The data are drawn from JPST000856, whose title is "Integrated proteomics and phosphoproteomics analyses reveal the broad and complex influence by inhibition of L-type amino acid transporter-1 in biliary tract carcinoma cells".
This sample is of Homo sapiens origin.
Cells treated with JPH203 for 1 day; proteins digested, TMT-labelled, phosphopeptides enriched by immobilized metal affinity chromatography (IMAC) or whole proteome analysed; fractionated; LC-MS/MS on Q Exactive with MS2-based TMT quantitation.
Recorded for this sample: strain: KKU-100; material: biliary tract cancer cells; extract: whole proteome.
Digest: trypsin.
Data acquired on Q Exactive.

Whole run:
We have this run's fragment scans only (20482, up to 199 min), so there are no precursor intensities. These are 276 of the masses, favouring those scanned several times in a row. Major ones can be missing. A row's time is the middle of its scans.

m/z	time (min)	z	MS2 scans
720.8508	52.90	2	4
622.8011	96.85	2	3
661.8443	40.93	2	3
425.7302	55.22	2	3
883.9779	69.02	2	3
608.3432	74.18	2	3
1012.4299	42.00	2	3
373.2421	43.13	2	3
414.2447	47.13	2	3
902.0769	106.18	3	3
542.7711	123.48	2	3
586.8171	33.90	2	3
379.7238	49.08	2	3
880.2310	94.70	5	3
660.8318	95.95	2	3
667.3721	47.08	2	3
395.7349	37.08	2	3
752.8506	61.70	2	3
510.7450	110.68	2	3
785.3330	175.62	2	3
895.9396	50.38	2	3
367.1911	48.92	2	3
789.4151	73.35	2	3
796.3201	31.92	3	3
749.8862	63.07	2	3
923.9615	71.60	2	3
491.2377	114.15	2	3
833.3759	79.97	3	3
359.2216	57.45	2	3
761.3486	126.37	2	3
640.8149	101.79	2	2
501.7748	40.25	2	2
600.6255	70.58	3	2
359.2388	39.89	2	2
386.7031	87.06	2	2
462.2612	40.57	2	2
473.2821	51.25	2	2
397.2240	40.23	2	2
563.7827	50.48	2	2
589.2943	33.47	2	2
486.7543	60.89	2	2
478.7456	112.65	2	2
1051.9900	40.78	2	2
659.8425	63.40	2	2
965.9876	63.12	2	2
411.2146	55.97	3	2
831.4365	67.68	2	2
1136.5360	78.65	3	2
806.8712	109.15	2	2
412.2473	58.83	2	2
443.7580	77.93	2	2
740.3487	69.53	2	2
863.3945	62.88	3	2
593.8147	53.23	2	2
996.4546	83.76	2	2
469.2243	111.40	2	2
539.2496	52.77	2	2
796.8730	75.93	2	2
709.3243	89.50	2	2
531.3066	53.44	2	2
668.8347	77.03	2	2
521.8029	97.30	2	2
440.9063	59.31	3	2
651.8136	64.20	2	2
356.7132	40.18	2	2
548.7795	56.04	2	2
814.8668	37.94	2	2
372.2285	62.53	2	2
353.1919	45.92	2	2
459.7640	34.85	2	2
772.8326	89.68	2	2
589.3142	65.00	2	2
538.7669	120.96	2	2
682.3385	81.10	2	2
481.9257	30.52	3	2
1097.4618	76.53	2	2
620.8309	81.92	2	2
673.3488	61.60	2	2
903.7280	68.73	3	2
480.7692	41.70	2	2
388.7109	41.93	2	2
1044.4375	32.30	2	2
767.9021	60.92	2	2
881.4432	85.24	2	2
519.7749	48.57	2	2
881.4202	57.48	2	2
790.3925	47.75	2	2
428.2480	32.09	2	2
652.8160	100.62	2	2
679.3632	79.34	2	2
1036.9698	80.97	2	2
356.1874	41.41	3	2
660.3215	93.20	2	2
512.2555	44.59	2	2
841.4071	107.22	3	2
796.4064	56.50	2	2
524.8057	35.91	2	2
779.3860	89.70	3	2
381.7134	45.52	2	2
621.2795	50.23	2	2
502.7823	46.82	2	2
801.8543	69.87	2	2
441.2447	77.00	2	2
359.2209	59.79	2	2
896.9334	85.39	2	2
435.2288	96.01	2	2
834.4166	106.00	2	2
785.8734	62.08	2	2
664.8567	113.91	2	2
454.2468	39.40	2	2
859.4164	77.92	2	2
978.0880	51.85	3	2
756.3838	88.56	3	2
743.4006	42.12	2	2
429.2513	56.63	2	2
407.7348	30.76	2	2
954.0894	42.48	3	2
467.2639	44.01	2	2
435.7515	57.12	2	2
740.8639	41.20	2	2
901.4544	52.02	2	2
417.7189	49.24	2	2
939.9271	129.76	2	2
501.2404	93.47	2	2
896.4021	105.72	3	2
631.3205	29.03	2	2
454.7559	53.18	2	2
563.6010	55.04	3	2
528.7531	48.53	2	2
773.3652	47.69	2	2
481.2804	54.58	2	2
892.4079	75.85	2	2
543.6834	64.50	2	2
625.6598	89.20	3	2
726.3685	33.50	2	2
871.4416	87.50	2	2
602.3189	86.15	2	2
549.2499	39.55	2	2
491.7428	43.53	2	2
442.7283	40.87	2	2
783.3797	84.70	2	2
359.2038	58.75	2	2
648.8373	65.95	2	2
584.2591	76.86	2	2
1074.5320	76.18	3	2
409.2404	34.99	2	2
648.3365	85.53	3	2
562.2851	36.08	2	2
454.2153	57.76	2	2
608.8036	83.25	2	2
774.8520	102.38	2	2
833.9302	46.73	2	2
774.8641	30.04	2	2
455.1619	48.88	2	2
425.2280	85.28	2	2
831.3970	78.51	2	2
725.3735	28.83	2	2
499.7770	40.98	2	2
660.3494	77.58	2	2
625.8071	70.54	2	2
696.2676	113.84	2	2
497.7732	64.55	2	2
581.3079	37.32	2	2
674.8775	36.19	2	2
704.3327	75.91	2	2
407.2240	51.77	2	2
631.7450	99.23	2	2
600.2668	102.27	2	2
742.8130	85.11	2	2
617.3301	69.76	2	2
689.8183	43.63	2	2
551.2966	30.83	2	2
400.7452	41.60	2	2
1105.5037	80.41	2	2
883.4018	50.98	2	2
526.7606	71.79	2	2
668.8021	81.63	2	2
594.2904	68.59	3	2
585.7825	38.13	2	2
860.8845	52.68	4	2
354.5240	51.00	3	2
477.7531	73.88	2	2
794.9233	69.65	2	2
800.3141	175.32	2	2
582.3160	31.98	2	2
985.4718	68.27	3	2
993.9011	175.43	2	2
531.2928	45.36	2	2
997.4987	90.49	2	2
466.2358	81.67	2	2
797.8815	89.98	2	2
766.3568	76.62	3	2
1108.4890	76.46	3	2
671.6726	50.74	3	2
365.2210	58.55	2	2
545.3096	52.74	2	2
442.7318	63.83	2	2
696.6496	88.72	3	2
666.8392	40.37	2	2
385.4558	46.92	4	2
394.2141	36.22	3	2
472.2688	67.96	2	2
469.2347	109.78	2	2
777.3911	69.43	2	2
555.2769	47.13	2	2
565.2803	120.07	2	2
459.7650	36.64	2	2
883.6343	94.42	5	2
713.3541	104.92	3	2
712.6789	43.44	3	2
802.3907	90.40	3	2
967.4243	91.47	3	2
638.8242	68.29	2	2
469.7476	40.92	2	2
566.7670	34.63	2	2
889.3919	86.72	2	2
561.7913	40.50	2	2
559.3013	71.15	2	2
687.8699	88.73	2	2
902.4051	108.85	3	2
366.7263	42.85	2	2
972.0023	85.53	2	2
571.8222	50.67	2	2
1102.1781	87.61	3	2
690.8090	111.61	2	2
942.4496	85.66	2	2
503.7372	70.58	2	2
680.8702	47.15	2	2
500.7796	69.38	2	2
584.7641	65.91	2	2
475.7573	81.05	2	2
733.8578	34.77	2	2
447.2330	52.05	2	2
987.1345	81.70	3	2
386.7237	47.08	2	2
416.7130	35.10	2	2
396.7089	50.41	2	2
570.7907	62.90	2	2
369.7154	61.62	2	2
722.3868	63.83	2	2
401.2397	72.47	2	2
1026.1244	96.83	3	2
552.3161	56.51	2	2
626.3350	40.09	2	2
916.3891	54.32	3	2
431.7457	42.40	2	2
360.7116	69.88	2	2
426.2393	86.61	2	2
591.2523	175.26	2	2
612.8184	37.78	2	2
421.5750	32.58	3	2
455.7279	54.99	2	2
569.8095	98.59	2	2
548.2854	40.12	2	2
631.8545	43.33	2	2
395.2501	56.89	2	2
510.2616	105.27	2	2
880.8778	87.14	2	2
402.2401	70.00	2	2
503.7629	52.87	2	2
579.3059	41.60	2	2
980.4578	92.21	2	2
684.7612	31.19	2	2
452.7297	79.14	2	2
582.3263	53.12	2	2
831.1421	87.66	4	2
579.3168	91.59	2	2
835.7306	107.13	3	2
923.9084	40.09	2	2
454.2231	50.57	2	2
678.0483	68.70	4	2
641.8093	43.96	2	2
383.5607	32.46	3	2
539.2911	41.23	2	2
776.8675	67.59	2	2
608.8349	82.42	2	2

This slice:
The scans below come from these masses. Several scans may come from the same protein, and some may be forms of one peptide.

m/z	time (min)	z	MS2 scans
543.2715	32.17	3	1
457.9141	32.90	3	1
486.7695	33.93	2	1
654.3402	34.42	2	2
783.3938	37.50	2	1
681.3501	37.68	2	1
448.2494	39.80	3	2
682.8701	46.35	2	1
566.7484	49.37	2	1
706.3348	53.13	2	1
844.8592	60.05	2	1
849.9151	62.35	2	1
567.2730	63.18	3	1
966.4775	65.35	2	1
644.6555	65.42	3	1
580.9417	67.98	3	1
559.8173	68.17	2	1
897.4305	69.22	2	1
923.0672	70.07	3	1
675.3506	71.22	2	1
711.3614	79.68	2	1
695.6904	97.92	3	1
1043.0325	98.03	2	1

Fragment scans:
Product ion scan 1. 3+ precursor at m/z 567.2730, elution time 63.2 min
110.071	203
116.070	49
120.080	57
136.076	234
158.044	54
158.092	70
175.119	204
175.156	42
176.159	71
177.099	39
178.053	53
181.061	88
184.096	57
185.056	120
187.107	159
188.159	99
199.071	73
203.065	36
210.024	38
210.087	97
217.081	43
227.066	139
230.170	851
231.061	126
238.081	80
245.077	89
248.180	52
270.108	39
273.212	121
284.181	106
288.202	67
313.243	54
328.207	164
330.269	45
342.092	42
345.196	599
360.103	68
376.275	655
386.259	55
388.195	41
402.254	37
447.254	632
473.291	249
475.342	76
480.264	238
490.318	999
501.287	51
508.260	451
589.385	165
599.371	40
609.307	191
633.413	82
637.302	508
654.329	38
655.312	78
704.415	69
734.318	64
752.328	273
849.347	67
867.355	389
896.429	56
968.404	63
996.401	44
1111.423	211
Assignments: 490.318 [y2], 230.170 [cleaved tag], 376.275 [y1], 345.196 [b1], 637.302 [b3], 508.260 [b2], 867.355 [b5], 752.328 [b4], 473.291 [y2-NH3], 480.264 [a2], 136.076 [Y immonium], 1111.423 [b7], 609.307 [a3], 589.385 [y3], 227.066 [int(EN(+0.98)-H2O)], 231.061 [int(N(+0.98)D)], 245.077 [int(EN(+0.98))], 704.415 [y4], 360.103 [int(EN(+0.98)D)], 849.347 [b5-H2O], 734.318 [b4-H2O], 968.404 [a6], 996.401 [b6], 217.081 [int(EN(+0.98)-CO)], 342.092 [int(EN(+0.98)D-H2O)], 203.065 [int(N(+0.98)D-CO)]
Ranked matches:
1. (+229.16)-DYEN(+0.98)DEDVNK(+229.16), probability 99%

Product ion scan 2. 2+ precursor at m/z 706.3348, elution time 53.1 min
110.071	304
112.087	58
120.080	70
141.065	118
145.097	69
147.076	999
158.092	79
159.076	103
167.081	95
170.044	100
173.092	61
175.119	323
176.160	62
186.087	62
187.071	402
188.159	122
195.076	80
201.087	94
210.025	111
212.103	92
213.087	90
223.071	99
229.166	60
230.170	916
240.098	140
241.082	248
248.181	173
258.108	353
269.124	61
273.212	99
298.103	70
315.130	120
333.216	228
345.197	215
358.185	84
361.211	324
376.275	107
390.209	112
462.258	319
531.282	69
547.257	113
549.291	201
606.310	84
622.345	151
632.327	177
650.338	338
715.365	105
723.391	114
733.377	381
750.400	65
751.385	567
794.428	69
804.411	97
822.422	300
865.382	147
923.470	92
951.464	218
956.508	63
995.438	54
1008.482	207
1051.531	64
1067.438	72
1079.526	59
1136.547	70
Assignments: 147.076 [y1], 230.170 [cleaved tag], 751.385 [b5], 187.071 [int(EG)], 733.377 [b5-H2O], 258.108 [y2-H2O], 650.338 [b4], 361.211 [b1], 462.258 [b2], 822.422 [b6], 333.216 [a1], 951.464 [b7], 1008.482 [b8], 549.291 [b3], 632.327 [b4-H2O], 622.345 [a4], 315.130 [y3-H2O], 723.391 [a5], 159.076 [int(EG-CO)], 804.411 [b6-H2O], 201.087 [int(AE)], 923.470 [a7], 1136.547 [b10], 794.428 [a6], 531.282 [b3-H2O], 145.097 [int(TA-CO)], 1051.531 [a9], 186.087 [int(GAG)], 173.092 [int(TA)], 1079.526 [b9]
Ranked matches:
1. (+229.16)-MTSTTAEGAGEQ, probability 99%

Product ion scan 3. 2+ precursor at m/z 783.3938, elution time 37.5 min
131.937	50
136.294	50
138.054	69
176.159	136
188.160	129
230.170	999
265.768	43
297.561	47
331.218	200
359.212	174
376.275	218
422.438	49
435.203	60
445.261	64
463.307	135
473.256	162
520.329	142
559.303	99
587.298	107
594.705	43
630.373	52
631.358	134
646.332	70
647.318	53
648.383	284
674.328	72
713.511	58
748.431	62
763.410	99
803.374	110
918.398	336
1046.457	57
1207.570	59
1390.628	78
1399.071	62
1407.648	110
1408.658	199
Assignments: 230.170 [cleaved tag], 918.398 [b6], 648.383 [y4], 376.275 [y1], 331.218 [a1], 359.212 [b1], 473.256 [b2], 520.329 [y3], 463.307 [y2], 631.358 [y4-NH3], 803.374 [b5], 587.298 [b3], 559.303 [a3], 763.410 [y5], 674.328 [b4], 646.332 [a4], 445.261 [a2], 1207.570 [y9], 1046.457 [b7], 630.373 [y4-H2O]
Ranked matches:
1. (+229.16)-ENNSEDQGSK(+229.16), probability 99%

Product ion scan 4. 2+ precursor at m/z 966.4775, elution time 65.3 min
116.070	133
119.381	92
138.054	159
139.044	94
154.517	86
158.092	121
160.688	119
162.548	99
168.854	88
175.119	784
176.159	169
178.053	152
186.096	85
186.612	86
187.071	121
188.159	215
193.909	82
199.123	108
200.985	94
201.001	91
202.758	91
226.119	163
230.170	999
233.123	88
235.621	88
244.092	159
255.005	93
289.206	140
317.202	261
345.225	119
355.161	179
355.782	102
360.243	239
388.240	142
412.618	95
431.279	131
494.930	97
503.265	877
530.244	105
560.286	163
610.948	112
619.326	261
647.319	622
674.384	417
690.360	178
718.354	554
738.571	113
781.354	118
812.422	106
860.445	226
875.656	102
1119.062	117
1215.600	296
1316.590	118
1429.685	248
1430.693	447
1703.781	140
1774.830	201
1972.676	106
Assignments: 230.170 [cleaved tag], 503.265 [b3], 175.119 [y1], 647.319 [b5], 718.354 [b6], 674.384 [y6], 317.202 [b1], 619.326 [a5], 1429.685 [y15], 360.243 [a2], 860.445 [y8], 355.161 [int(PAGE)], 690.360 [a6], 226.119 [int(PAG)], 560.286 [b4], 244.092 [int(ADG)], 388.240 [b2], 289.206 [a1], 158.092 [y1-NH3], 187.071 [int(AD)]
Ranked matches:
1. (+229.16)-SADGSAPAGEGEGVTLQ(+0.98)R, probability 90%

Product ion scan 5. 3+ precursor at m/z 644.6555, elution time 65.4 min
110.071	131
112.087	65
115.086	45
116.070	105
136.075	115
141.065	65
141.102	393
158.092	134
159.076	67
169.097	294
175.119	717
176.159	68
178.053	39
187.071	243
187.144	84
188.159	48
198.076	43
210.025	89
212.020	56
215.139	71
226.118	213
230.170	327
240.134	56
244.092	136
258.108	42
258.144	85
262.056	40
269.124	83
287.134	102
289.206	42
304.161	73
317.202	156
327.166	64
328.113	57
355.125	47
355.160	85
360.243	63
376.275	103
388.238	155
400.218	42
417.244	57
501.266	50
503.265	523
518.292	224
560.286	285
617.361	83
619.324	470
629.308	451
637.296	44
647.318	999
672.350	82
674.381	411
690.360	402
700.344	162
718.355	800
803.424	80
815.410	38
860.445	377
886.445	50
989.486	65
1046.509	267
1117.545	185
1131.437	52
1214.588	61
The same neutral mass as scan 4, at another charge and at about the same time. Shared peaks include scan 4's b2, b3, b4, b5, b6, y1, y6 and y8.
Assignments: 647.318 [b5], 718.355 [b6], 175.119 [y1], 503.265 [b3], 619.324 [a5], 629.308 [b5-H2O], 674.381 [y6], 690.360 [a6], 141.102 [int(AP-CO)], 860.445 [y8], 230.170 [cleaved tag], 169.097 [int(AP)], 560.286 [b4], 1046.509 [y10], 187.071 [int(AD)], 518.292 [y4], 226.118 [int(PAG)], 1117.545 [y11], 700.344 [b6-H2O], 317.202 [b1], 388.238 [b2], 244.092 [int(ADG)], 158.092 [y1-NH3], 287.134 [y2-NH3], 355.160 [int(PAGE)], 258.144 [int(GVT)], 187.144 [int(TL-CO)], 617.361 [y5], 803.424 [y7], 304.161 [y2], 215.139 [int(TL)], 159.076 [int(SA)], 112.087 [R-NH3 immonium], 141.065 [int(SA-H2O)], 989.486 [y9], 327.166 [int(SAPA)], 360.243 [a2], 1214.588 [y12], 417.244 [y3], 240.134 [int(APA)], 501.266 [y4-NH3], 886.445 [b8], 400.218 [y3-NH3], 258.108 [int(AGE)], 289.206 [a1], 815.410 [b7]
Ranked matches:
1. (+229.16)-SADGSAPAGEGEGVTLQ(+0.98)R, probability 99%

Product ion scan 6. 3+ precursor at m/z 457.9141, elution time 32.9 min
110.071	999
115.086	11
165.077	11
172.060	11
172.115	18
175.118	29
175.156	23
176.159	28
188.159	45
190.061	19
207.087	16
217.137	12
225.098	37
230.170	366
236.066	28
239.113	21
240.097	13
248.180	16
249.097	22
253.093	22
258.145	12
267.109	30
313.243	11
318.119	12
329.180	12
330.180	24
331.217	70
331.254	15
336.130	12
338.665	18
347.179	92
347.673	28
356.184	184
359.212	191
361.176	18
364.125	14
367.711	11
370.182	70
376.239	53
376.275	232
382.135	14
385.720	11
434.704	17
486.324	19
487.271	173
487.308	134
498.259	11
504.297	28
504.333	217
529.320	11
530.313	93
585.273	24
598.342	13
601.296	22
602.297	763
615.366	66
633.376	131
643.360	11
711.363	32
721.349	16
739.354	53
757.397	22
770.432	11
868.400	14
Assignments: 110.071 [H immonium], 602.297 [b3], 230.170 [cleaved tag], 376.275 [y1], 504.333 [y2], 359.212 [b1], 487.271 [b2], 487.308 [y2-NH3], 633.376 [y3], 331.217 [a1], 370.182 [b4^2], 615.366 [y3-H2O], 739.354 [b4], 225.098 [int(DH-CO)], 711.363 [a4], 267.109 [int(HE)], 585.273 [b3-NH3], 253.093 [int(DH)], 249.097 [int(HE-H2O)], 239.113 [int(HE-CO)], 486.324 [y2-H2O], 361.176 [b4-H2O^2], 434.704 [b5^2], 721.349 [b4-H2O], 364.125 [int(DHE-H2O)], 382.135 [int(DHE)], 868.400 [b5], 770.432 [y4], 498.259 [y6-H2O^2], 385.720 [y4^2]
Ranked matches:
1. (+229.16)-EQDHEQK(+229.16), probability 99%

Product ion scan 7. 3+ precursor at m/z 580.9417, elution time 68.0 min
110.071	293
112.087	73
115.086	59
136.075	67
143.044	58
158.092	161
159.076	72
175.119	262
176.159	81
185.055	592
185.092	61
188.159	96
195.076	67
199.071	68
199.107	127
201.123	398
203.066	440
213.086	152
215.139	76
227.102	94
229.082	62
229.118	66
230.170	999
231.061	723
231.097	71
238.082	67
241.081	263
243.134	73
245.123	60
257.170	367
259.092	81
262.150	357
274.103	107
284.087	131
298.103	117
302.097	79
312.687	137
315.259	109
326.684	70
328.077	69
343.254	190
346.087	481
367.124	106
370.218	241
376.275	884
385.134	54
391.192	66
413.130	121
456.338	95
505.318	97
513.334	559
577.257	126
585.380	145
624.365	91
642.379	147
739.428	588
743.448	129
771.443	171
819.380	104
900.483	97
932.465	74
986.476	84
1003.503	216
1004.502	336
Assignments: none made
Ranked matches: none found
Several fragments fit a peptide of similar m/z: (+229.16)-LLEGEESR, 2+, precursor 581.32. Ions: 175.119 [y1], 262.150 [y2], 391.192 [y3], 456.338 [b2], 577.257 [y5], 585.380 [b3], 771.443 [b5], 819.380 [y7], 900.483 [b6]

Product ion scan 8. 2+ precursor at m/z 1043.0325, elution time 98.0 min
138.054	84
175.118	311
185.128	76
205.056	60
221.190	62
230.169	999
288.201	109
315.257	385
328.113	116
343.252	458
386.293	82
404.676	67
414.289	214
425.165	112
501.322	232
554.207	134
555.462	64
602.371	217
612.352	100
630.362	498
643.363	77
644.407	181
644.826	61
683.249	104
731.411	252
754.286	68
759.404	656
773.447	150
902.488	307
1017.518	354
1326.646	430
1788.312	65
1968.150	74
Assignments: 230.169 [cleaved tag], 759.404 [b5], 630.362 [b4], 343.252 [b1], 1326.646 [y12], 315.257 [a1], 1017.518 [y9], 175.118 [y1], 902.488 [y8], 731.411 [a5], 501.322 [b3], 602.371 [a4], 414.289 [b2], 644.407 [y6], 773.447 [y7], 554.207 [int(PPDDE)], 328.113 [int(PDD)], 425.165 [int(PPDD)], 288.201 [y2], 683.249 [int(PPDDEE)], 612.352 [b4-H2O], 386.293 [a2], 185.128 [int(AL)]
Ranked matches:
1. (+229.16)-LASEEPPDDEEALATIR, probability 99%

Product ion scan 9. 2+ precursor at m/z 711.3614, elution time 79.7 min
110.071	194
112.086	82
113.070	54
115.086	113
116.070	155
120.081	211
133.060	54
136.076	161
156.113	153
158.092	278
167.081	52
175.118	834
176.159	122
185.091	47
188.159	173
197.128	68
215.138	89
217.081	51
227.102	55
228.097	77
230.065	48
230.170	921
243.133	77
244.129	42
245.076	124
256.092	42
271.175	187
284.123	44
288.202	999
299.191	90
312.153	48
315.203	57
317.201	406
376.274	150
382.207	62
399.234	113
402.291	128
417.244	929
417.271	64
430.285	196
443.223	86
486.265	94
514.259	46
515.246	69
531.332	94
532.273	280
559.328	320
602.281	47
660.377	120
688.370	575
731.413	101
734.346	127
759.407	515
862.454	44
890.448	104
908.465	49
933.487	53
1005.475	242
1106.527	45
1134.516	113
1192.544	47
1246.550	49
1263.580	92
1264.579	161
Assignments: 288.202 [y2], 417.244 [y3], 230.170 [cleaved tag], 175.118 [y1], 688.370 [b4], 759.407 [b5], 317.201 [b1], 559.328 [b3], 532.273 [y4], 158.092 [y1-NH3], 1005.475 [b7], 430.285 [b2], 271.175 [y2-NH3], 402.291 [a2], 734.346 [y6], 245.076 [int(N(+0.98)E)], 660.377 [a4], 399.234 [y3-H2O], 1134.516 [b8], 890.448 [b6], 731.413 [a5], 531.332 [a3], 215.138 [int(IE-CO)], 112.086 [R-NH3 immonium], 243.133 [int(IE)], 515.246 [y4-NH3], 217.081 [int(N(+0.98)E-CO)], 514.259 [y4-H2O], 1106.527 [a8], 862.454 [a6]
Ranked matches:
1. (+229.16)-SIEEAMN(+0.98)EIR, probability 99%

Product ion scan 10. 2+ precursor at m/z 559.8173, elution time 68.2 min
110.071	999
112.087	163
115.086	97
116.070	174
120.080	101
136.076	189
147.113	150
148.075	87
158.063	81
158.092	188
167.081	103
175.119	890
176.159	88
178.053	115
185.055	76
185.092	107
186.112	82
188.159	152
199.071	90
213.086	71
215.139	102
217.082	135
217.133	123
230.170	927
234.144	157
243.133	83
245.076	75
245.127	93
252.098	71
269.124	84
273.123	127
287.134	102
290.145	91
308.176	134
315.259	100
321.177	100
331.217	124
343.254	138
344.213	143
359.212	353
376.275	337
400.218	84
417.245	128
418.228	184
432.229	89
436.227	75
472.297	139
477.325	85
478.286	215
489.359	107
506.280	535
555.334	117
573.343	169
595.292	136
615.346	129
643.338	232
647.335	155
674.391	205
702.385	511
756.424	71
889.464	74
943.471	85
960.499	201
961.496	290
Assignments: 230.170 [cleaved tag], 175.119 [y1], 702.385 [b4], 674.391 [a4], 158.092 [y1-NH3], 573.343 [b3], 112.087 [R-NH3 immonium], 647.335 [y5], 472.297 [b2], 343.254 [b1], 417.245 [y3], 555.334 [b3-H2O], 287.134 [y2-NH3], 315.259 [a1], 400.218 [y3-NH3]
Ranked matches:
1. (+229.16)-LETEIER, probability 25%
2. (+229.16)-LETELER, probability 25%

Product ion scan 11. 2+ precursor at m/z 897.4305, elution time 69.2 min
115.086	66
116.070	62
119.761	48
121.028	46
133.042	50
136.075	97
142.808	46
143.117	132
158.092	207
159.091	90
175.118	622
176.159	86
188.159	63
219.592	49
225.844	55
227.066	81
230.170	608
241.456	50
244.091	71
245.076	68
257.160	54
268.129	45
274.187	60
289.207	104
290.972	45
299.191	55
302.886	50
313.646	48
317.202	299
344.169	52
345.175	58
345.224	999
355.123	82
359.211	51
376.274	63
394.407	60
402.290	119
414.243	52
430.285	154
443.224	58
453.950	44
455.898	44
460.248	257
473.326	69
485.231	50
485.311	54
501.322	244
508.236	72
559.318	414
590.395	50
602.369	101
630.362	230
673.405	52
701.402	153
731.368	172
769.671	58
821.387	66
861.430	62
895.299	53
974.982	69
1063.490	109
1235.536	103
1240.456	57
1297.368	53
Assignments: 345.224 [y3], 175.118 [y1], 230.170 [cleaved tag], 559.318 [y5], 317.202 [b1], 460.248 [y4], 501.322 [b3], 630.362 [b4], 158.092 [y1-NH3], 731.368 [y7], 430.285 [b2], 701.402 [b5], 402.290 [a2], 1063.490 [b8], 289.207 [a1], 1235.536 [b10], 602.369 [a4], 473.326 [a3], 861.430 [b6], 274.187 [y2], 443.224 [y4-NH3], 257.160 [y2-NH3], 673.405 [a5], 133.042 [C(cam) immonium]
Ranked matches:
1. (+229.16)-SLAEAC(+57.02)SDGDVN(+0.98)AVR, probability 99%

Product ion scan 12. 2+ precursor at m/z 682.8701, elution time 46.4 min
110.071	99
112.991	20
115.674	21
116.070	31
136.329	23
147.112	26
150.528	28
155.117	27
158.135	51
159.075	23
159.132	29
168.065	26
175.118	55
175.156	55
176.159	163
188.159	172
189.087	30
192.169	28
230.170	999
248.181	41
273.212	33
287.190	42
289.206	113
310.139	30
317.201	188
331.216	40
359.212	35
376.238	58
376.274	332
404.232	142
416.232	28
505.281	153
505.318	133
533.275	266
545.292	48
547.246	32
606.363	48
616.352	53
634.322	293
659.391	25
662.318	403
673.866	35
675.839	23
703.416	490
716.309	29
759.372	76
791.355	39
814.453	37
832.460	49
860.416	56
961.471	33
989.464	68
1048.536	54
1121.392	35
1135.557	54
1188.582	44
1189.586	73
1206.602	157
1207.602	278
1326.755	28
Assignments: 230.170 [cleaved tag], 703.416 [y4], 662.318 [b4], 376.274 [y1], 634.322 [a4], 533.275 [b3], 317.201 [b1], 505.281 [a3], 404.232 [b2], 505.318 [y2], 289.206 [a1], 759.372 [b5], 989.464 [b7], 376.238 [a2], 860.416 [b6], 1048.536 [y7], 832.460 [y5], 606.363 [y3], 814.453 [y5-H2O], 673.866 [precursor-H2O^2]
Ranked matches:
1. (+229.16)-SSEEPTEK(+229.16), probability 99%

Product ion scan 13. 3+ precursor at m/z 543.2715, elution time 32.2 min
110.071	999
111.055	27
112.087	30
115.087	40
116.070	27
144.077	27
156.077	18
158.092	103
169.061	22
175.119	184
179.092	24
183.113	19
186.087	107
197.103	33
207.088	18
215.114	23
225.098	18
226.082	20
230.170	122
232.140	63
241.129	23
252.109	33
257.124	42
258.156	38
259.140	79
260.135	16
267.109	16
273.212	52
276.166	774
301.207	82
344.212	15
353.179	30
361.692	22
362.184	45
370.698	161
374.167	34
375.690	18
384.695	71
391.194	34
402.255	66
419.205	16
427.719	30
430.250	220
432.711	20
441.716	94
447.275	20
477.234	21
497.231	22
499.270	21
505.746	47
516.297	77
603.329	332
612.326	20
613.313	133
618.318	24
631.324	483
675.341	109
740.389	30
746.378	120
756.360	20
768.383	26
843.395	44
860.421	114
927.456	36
Assignments: 110.071 [H immonium], 276.166 [y2], 631.324 [b4], 603.329 [a4], 430.250 [b2], 175.119 [y1], 613.313 [b4-H2O], 230.170 [cleaved tag], 746.378 [y7], 860.421 [y8], 675.341 [y6], 186.087 [int(NA)], 158.092 [y1-NH3], 441.716 [b6^2], 301.207 [b1], 259.140 [y2-NH3], 516.297 [a3], 384.695 [b5^2], 402.255 [a2], 273.212 [a1], 505.746 [b8^2], 843.395 [y8-NH3], 257.124 [int(AGQ)], 258.156 [y2-H2O], 374.167 [y3-NH3], 391.194 [y3], 252.109 [int(HN)], 197.103 [int(SH-CO)], 112.087 [R-NH3 immonium], 740.389 [a5], 768.383 [b5], 618.318 [y5], 497.231 [b8-NH3^2], 477.234 [b7^2], 432.711 [b6-H2O^2], 207.088 [int(SH-H2O)], 375.690 [b5-H2O^2], 225.098 [int(SH)]
Ranked matches:
1. (+229.16)-AENSHNAGQVDTR, probability 99%

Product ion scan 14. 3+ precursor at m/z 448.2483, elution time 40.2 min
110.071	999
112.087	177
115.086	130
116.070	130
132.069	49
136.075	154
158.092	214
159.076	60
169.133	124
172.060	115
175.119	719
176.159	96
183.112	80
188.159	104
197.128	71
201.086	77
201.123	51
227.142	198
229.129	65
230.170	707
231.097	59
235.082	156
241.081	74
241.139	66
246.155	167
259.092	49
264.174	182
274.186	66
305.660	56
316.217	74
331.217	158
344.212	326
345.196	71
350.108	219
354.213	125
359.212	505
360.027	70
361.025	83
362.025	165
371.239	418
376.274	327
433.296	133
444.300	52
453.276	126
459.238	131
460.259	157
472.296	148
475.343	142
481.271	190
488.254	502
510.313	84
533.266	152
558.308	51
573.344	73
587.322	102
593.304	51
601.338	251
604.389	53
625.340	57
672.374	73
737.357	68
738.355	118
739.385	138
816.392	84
Assignments: 175.119 [y1], 230.170 [cleaved tag], 359.212 [b1], 488.254 [b2], 371.239 [y3], 158.092 [y1-NH3], 264.174 [y4^2], 112.087 [R-NH3 immonium], 331.217 [a1], 460.259 [a2], 739.385 [y6-NH3], 354.213 [y3-NH3], 587.322 [b3], 816.392 [b5], 510.313 [y4-NH3], 274.186 [y2], 625.340 [y5-NH3]
Ranked matches:
1. (+229.16)-EEVNDRPVR, probability 99%

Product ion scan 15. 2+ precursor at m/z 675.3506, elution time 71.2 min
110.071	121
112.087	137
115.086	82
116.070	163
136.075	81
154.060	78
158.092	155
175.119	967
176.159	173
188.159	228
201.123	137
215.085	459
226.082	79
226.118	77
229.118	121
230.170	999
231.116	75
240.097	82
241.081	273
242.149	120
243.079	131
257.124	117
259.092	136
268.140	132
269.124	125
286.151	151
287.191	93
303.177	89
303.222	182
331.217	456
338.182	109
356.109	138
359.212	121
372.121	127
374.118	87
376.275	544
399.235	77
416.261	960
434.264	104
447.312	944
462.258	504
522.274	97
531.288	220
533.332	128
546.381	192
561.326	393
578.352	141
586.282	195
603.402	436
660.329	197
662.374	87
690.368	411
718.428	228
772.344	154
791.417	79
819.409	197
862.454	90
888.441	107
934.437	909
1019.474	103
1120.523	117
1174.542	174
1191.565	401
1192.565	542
Assignments: 230.170 [cleaved tag], 175.119 [y1], 416.261 [y3], 934.437 [b6], 462.258 [b2], 331.217 [b1], 690.368 [b4], 561.326 [b3], 241.081 [int(EE-H2O)], 531.288 [y4], 819.409 [b5], 660.329 [y5], 303.222 [a1], 158.092 [y1-NH3], 772.344 [y6-NH3], 286.151 [y2-NH3], 356.109 [int(EED-H2O)], 112.087 [R-NH3 immonium], 201.123 [int(VE-CO)], 259.092 [int(EE)], 533.332 [a3], 229.118 [int(VE)], 242.149 [int(LQ)], 888.441 [y7], 434.264 [a2], 1019.474 [y8], 303.177 [y2], 662.374 [a4], 374.118 [int(EED)], 791.417 [a5], 399.235 [y3-NH3], 231.116 [int(MV)]
Ranked matches:
1. (+229.16)-TMVEEDLQR, probability 99%

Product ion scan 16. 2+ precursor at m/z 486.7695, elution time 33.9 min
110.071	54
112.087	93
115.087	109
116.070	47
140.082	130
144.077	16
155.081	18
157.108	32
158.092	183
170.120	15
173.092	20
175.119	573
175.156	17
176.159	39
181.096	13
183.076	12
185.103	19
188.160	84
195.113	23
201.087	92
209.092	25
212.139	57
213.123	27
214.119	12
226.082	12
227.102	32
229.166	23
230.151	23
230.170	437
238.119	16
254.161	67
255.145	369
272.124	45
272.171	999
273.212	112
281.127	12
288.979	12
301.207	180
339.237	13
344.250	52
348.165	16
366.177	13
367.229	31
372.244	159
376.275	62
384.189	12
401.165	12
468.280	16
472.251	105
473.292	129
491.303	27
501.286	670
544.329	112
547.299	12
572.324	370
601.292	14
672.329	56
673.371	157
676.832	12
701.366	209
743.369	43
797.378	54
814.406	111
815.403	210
Assignments: 272.171 [y2], 501.286 [b3], 175.119 [y1], 230.170 [cleaved tag], 572.324 [b4], 255.145 [y2-NH3], 701.366 [b5], 158.092 [y1-NH3], 301.207 [b1], 372.244 [b2], 673.371 [a5], 473.292 [a3], 273.212 [a1], 544.329 [a4], 472.251 [y4], 112.087 [R-NH3 immonium], 201.087 [int(AE)], 254.161 [y2-H2O], 672.329 [y6], 344.250 [a2], 272.124 [int(AEA)], 227.102 [int(EP)], 157.108 [y1-H2O], 209.092 [int(EP-H2O)], 173.092 [int(AE-CO)], 601.292 [y5], 183.076 [int(AE-H2O)], 384.189 [y3-NH3], 401.165 [int(AEAE)]
Ranked matches:
1. (+229.16)-AAEAEPR, probability 99%

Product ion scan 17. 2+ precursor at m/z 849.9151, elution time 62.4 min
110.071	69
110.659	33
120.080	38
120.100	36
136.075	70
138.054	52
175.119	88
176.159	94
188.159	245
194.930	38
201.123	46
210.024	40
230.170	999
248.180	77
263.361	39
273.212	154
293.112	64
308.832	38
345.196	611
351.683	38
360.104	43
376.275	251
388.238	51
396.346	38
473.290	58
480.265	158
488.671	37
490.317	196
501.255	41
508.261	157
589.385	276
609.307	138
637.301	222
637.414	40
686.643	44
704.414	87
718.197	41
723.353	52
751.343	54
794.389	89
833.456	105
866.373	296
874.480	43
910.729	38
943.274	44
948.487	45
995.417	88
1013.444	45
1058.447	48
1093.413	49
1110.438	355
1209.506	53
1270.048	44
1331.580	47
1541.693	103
Compared with scan 1, the neutral mass is about 0.98 Da lighter. The peaks in common include that scan's b1, b2, b3, y1, y2, y3 and y4. Shifted by that mass: scan 1's b4 to 751.343, b5 to 866.373, b6 to 995.417, b7 to 1110.438.
Assignments: 230.170 [cleaved tag], 345.196 [b1], 1110.438 [b7], 866.373 [b5], 589.385 [y3], 376.275 [y1], 637.301 [b3], 490.317 [y2], 480.265 [a2], 508.261 [b2], 609.307 [a3], 833.456 [y5], 995.417 [b6], 704.414 [y4], 136.075 [Y immonium], 293.112 [int(YE)], 473.290 [y2-NH3], 751.343 [b4], 1209.506 [b8], 723.353 [a4], 1093.413 [b7-NH3], 948.487 [y6], 360.104 [int(DED)]
Ranked matches:
1. (+229.16)-DYENDEDVNK(+229.16), probability 99%

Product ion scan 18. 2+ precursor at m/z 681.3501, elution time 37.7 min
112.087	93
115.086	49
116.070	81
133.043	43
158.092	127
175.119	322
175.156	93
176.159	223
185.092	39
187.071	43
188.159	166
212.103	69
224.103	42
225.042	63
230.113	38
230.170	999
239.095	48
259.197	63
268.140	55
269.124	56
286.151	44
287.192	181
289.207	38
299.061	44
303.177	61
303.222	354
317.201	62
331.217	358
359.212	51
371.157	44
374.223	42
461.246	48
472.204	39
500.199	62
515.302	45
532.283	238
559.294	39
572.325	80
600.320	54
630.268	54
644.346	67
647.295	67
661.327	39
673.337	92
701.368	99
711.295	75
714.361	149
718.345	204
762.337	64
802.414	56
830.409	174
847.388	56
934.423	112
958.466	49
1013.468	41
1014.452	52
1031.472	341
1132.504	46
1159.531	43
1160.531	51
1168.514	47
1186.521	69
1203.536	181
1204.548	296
Assignments: 230.170 [cleaved tag], 331.217 [b1], 303.222 [a1], 1031.472 [y10], 175.119 [y1], 532.283 [y5], 718.345 [y7], 830.409 [b6], 158.092 [y1-NH3], 934.423 [y9], 701.368 [b5], 112.087 [R-NH3 immonium], 212.103 [int(AGT-H2O)], 644.346 [b4], 500.199 [int(PSEGE)], 303.177 [y2], 847.388 [y8], 802.414 [a6], 1014.452 [y10-NH3], 958.466 [b8], 461.246 [y4], 515.302 [b3], 286.151 [y2-NH3], 371.157 [int(PSEG)], 1013.468 [y10-H2O], 661.327 [y6], 230.113 [int(AGT)]
Ranked matches:
1. (+229.16)-TPSEGEAGTQR, probability 99%

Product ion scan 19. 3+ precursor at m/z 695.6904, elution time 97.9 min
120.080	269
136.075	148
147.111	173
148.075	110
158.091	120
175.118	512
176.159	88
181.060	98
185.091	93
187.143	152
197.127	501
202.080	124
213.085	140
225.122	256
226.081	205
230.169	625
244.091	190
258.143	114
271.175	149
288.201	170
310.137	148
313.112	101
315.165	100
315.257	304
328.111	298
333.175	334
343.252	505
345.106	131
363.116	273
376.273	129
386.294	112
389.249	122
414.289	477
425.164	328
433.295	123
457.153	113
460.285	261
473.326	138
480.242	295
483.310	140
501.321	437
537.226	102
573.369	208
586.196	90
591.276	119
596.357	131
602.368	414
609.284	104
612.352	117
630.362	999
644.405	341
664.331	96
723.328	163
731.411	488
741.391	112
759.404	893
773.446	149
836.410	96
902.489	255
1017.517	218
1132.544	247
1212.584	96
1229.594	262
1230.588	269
The same neutral mass as scan 8, at another charge and at about the same time. Recurring here: scan 8's b4, b5, y1, y2, y6, y7, y8 and y9.
Assignments: 630.362 [b4], 759.404 [b5], 230.169 [cleaved tag], 175.118 [y1], 343.252 [b1], 731.411 [a5], 414.289 [b2], 501.321 [b3], 602.368 [a4], 644.405 [y6], 425.164 [int(PPDD)], 315.257 [a1], 328.111 [int(PDD)], 1230.588 [y11+i], 1229.594 [y11], 460.285 [y4], 902.489 [y8], 1132.544 [y10], 1017.517 [y9], 573.369 [y5], 288.201 [y2], 773.446 [y7], 271.175 [y2-NH3], 310.137 [int(PPD)], 213.085 [int(PD)], 483.310 [b3-H2O], 473.326 [a3], 389.249 [y3], 158.091 [y1-NH3], 612.352 [b4-H2O], 457.153 [int(PDDE)], 386.294 [a2], 741.391 [b5-H2O], 185.091 [int(PD-CO)], 586.196 [int(PDDEE)]
Ranked matches:
1. (+229.16)-LASEEPPDDEEALATIR, probability 99%

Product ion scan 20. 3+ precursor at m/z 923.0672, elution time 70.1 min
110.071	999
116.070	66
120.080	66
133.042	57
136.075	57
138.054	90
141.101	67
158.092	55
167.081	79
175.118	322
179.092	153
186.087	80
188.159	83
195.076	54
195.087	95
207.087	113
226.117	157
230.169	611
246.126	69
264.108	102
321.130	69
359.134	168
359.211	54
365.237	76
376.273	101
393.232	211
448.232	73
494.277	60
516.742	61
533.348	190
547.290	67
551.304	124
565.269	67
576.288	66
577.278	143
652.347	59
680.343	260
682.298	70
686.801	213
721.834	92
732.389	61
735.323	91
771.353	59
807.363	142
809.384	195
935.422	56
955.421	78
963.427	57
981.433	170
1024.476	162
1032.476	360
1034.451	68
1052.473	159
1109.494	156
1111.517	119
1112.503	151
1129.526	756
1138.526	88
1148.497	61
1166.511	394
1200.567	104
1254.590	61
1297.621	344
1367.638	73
Assignments: 110.071 [H immonium], 1129.526 [y9], 230.169 [cleaved tag], 1166.511 [b10], 1032.476 [y8], 1297.621 [y11], 175.118 [y1], 680.343 [b4], 686.801 [b12-H3PO4^2], 393.232 [b1], 809.384 [b5], 981.433 [b7], 1024.476 [a8], 1052.473 [b8], 226.117 [int(PQ)], 1109.494 [b9], 1112.503 [y9-NH3], 577.278 [y4], 807.363 [y6], 551.304 [b3], 1111.517 [y9-H2O], 1200.567 [y10], 195.087 [int(GH)], 735.323 [b13-H3PO4^2], 186.087 [int(GAG)], 365.237 [a1], 448.232 [y3], 682.298 [int(PPQTEE)], 1034.451 [b8-H2O], 565.269 [y9^2], 516.742 [y8^2], 1148.497 [b10-H2O], 494.277 [b2], 652.347 [a4], 963.427 [b7-H2O], 136.075 [Y immonium], 133.042 [C(cam) immonium], 935.422 [y7], 158.092 [y1-NH3]
Ranked matches:
1. (+229.16)-YTGEEDGAGGHS(+79.97)PAPPQTEEC(+57.02)LR, probability 99%

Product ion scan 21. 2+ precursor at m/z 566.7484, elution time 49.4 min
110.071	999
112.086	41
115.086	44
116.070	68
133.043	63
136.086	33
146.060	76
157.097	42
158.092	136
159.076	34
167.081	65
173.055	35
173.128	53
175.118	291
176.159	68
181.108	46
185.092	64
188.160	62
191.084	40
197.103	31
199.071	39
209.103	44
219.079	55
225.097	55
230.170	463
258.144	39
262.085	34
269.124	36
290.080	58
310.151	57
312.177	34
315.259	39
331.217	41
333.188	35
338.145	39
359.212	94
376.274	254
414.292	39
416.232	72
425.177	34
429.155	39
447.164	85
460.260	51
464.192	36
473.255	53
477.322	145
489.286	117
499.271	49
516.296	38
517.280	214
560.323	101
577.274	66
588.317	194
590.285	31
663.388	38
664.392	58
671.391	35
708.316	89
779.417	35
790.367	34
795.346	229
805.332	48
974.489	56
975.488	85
Assignments: 110.071 [H immonium], 175.118 [y1], 795.346 [y6], 158.092 [y1-NH3], 708.316 [y5], 447.164 [y3-NH3], 577.274 [y4], 133.043 [C(cam) immonium], 310.151 [a3], 112.086 [R-NH3 immonium], 338.145 [b3], 464.192 [y3], 425.177 [b4]
Ranked matches:
1. (+42.01)-SAHSMLC(+57.02)ER, probability 99%

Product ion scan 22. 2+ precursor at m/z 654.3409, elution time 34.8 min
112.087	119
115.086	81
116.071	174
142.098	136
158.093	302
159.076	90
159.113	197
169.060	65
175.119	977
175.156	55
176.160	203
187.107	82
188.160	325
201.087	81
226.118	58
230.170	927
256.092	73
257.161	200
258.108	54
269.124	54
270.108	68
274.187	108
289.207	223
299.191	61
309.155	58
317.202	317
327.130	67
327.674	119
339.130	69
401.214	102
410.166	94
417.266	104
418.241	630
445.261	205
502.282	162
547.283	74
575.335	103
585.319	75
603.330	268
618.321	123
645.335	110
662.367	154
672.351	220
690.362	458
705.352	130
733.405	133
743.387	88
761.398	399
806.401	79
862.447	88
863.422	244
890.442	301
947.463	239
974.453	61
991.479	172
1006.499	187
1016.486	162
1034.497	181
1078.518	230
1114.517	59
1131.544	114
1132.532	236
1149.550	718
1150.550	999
Assignments: 175.119 [y1], 230.170 [cleaved tag], 418.241 [y4], 690.362 [b5], 761.398 [b6], 317.202 [b1], 158.093 [y1-NH3], 890.442 [b7], 603.330 [b4], 863.422 [y9], 947.463 [b8], 289.207 [a1], 672.351 [b5-H2O], 445.261 [b2], 257.161 [y2-NH3], 159.113 [int(SV-CO)], 1006.499 [a9], 1034.497 [b9], 991.479 [y10], 502.282 [b3], 1016.486 [b9-H2O], 662.367 [a5], 733.405 [a6], 705.352 [y7], 618.321 [y6], 112.087 [R-NH3 immonium], 645.335 [precursor-H2O^2], 274.187 [y2], 417.266 [a2], 575.335 [a4], 401.214 [y4-NH3], 159.076 [int(GT)], 743.387 [b6-H2O], 862.447 [a7], 187.107 [int(SV)], 201.087 [int(AE)], 806.401 [y8], 585.319 [b4-H2O], 547.283 [y5], 974.453 [y10-NH3], 258.108 [int(AEG)]
Ranked matches:
1. (+229.16)-SQGTSAEGSVR, probability 99%

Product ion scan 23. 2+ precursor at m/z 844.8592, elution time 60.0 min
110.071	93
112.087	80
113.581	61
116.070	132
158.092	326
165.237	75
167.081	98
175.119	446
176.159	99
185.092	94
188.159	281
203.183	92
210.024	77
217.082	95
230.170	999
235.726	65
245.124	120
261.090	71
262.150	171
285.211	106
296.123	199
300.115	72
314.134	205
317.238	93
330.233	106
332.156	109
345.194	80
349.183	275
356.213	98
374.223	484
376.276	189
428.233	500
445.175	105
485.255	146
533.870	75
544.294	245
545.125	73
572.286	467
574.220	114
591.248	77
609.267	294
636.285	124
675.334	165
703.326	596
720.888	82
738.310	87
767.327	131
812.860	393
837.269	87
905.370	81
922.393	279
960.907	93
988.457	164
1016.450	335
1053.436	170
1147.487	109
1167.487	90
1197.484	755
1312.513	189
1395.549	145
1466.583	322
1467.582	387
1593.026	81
Assignments: 230.170 [cleaved tag], 1197.484 [y11], 703.326 [b5-CH4SO], 428.233 [b2-CH4SO], 572.286 [b4-CH4SO], 175.119 [y1], 812.860 [precursor-CH4SO^2], 1016.450 [b8-CH4SO], 158.092 [y1-NH3], 609.267 [y5], 922.393 [y8], 349.183 [y3], 314.134 [int(PSE)], 296.123 [int(PSE-H2O)], 1312.513 [y12], 262.150 [y2], 1053.436 [y9], 485.255 [b3-CH4SO], 767.327 [b5], 636.285 [b4], 245.124 [y2-NH3], 574.220 [int(PSEME)], 332.156 [y3-NH3], 445.175 [int(MPSE)], 738.310 [y6], 905.370 [y8-NH3], 112.087 [R-NH3 immonium]
Ranked matches:
1. (+229.16)-M(+15.99)DGSMPSEMESSR, probability 99%

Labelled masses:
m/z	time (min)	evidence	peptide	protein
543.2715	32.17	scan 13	(+229.16)-AENSHNAGQVDTR	ANKHD1 (or a close relative)
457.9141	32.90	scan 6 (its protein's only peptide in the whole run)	(+229.16)-EQDHEQK(+229.16)	POLR1D (rests on one peptide)
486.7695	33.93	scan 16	(+229.16)-AAEAEPR	EIF3B
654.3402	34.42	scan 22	(+229.16)-SQGTSAEGSVR	GOLGA3
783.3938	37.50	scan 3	(+229.16)-ENNSEDQGSK(+229.16)	PRRC2C
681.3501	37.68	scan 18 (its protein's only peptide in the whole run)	(+229.16)-TPSEGEAGTQR	VARS2 (rests on one peptide)
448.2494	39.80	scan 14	(+229.16)-EEVNDRPVR	PRRC2C
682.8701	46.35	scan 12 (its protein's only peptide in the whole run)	(+229.16)-SSEEPTEK(+229.16)	CIZ1 (rests on one peptide)
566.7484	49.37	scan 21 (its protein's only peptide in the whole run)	(+42.01)-SAHSMLC(+57.02)ER	C7orf25 (rests on one peptide)
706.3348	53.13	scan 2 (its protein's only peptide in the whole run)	(+229.16)-MTSTTAEGAGEQ	PPP1R9A (rests on one peptide)
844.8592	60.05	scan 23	(+229.16)-M(+15.99)DGSMPSEMESSR	MIA2 (or a close relative)
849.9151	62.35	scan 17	(+229.16)-DYENDEDVNK(+229.16)	TRAPPC3
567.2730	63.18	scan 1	(+229.16)-DYEN(+0.98)DEDVNK(+229.16)	TRAPPC3
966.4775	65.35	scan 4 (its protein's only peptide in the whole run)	(+229.16)-SADGSAPAGEGEGVTLQ(+0.98)R	SLC7A5 (rests on one peptide)
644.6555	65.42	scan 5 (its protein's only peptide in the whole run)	(+229.16)-SADGSAPAGEGEGVTLQ(+0.98)R	SLC7A5 (rests on one peptide)
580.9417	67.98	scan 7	unassigned	-
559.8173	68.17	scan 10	(+229.16)-LETEIER (only a guess)	GOLGA5 (or a close relative), if the peptide is right
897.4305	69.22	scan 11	(+229.16)-SLAEAC(+57.02)SDGDVN(+0.98)AVR	ANKHD1 (or a close relative)
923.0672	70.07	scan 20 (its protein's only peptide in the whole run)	(+229.16)-YTGEEDGAGGHS(+79.97)PAPPQTEEC(+57.02)LR	RECQL5 (rests on one peptide)
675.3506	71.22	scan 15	(+229.16)-TMVEEDLQR	GOLGA3
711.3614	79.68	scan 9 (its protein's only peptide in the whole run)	(+229.16)-SIEEAMN(+0.98)EIR	SPAG7 (rests on one peptide)
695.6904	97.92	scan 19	(+229.16)-LASEEPPDDEEALATIR	ATXN10
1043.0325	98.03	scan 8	(+229.16)-LASEEPPDDEEALATIR	ATXN10

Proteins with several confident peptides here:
- Scans 3 and 14: 2 peptides of Protein PRRC2C (PRRC2C, Q9Y520). These scans cover residues 347-356 and 1003-1011 of its 2896 residues.
- Scans 11 and 13: 2 peptides of Isoform 6 of Ankyrin repeat and KH domain-containing protein 1 (ANKHD1, Q8IWZ3-6). These scans cover residues 195-222 of its 2617 residues. Each could also come from a close relative.
- Scans 15 and 22: 2 peptides of Golgin subfamily A member 3 (GOLGA3, Q08378). These scans cover residues 107-117 and 664-672 of its 1498 residues.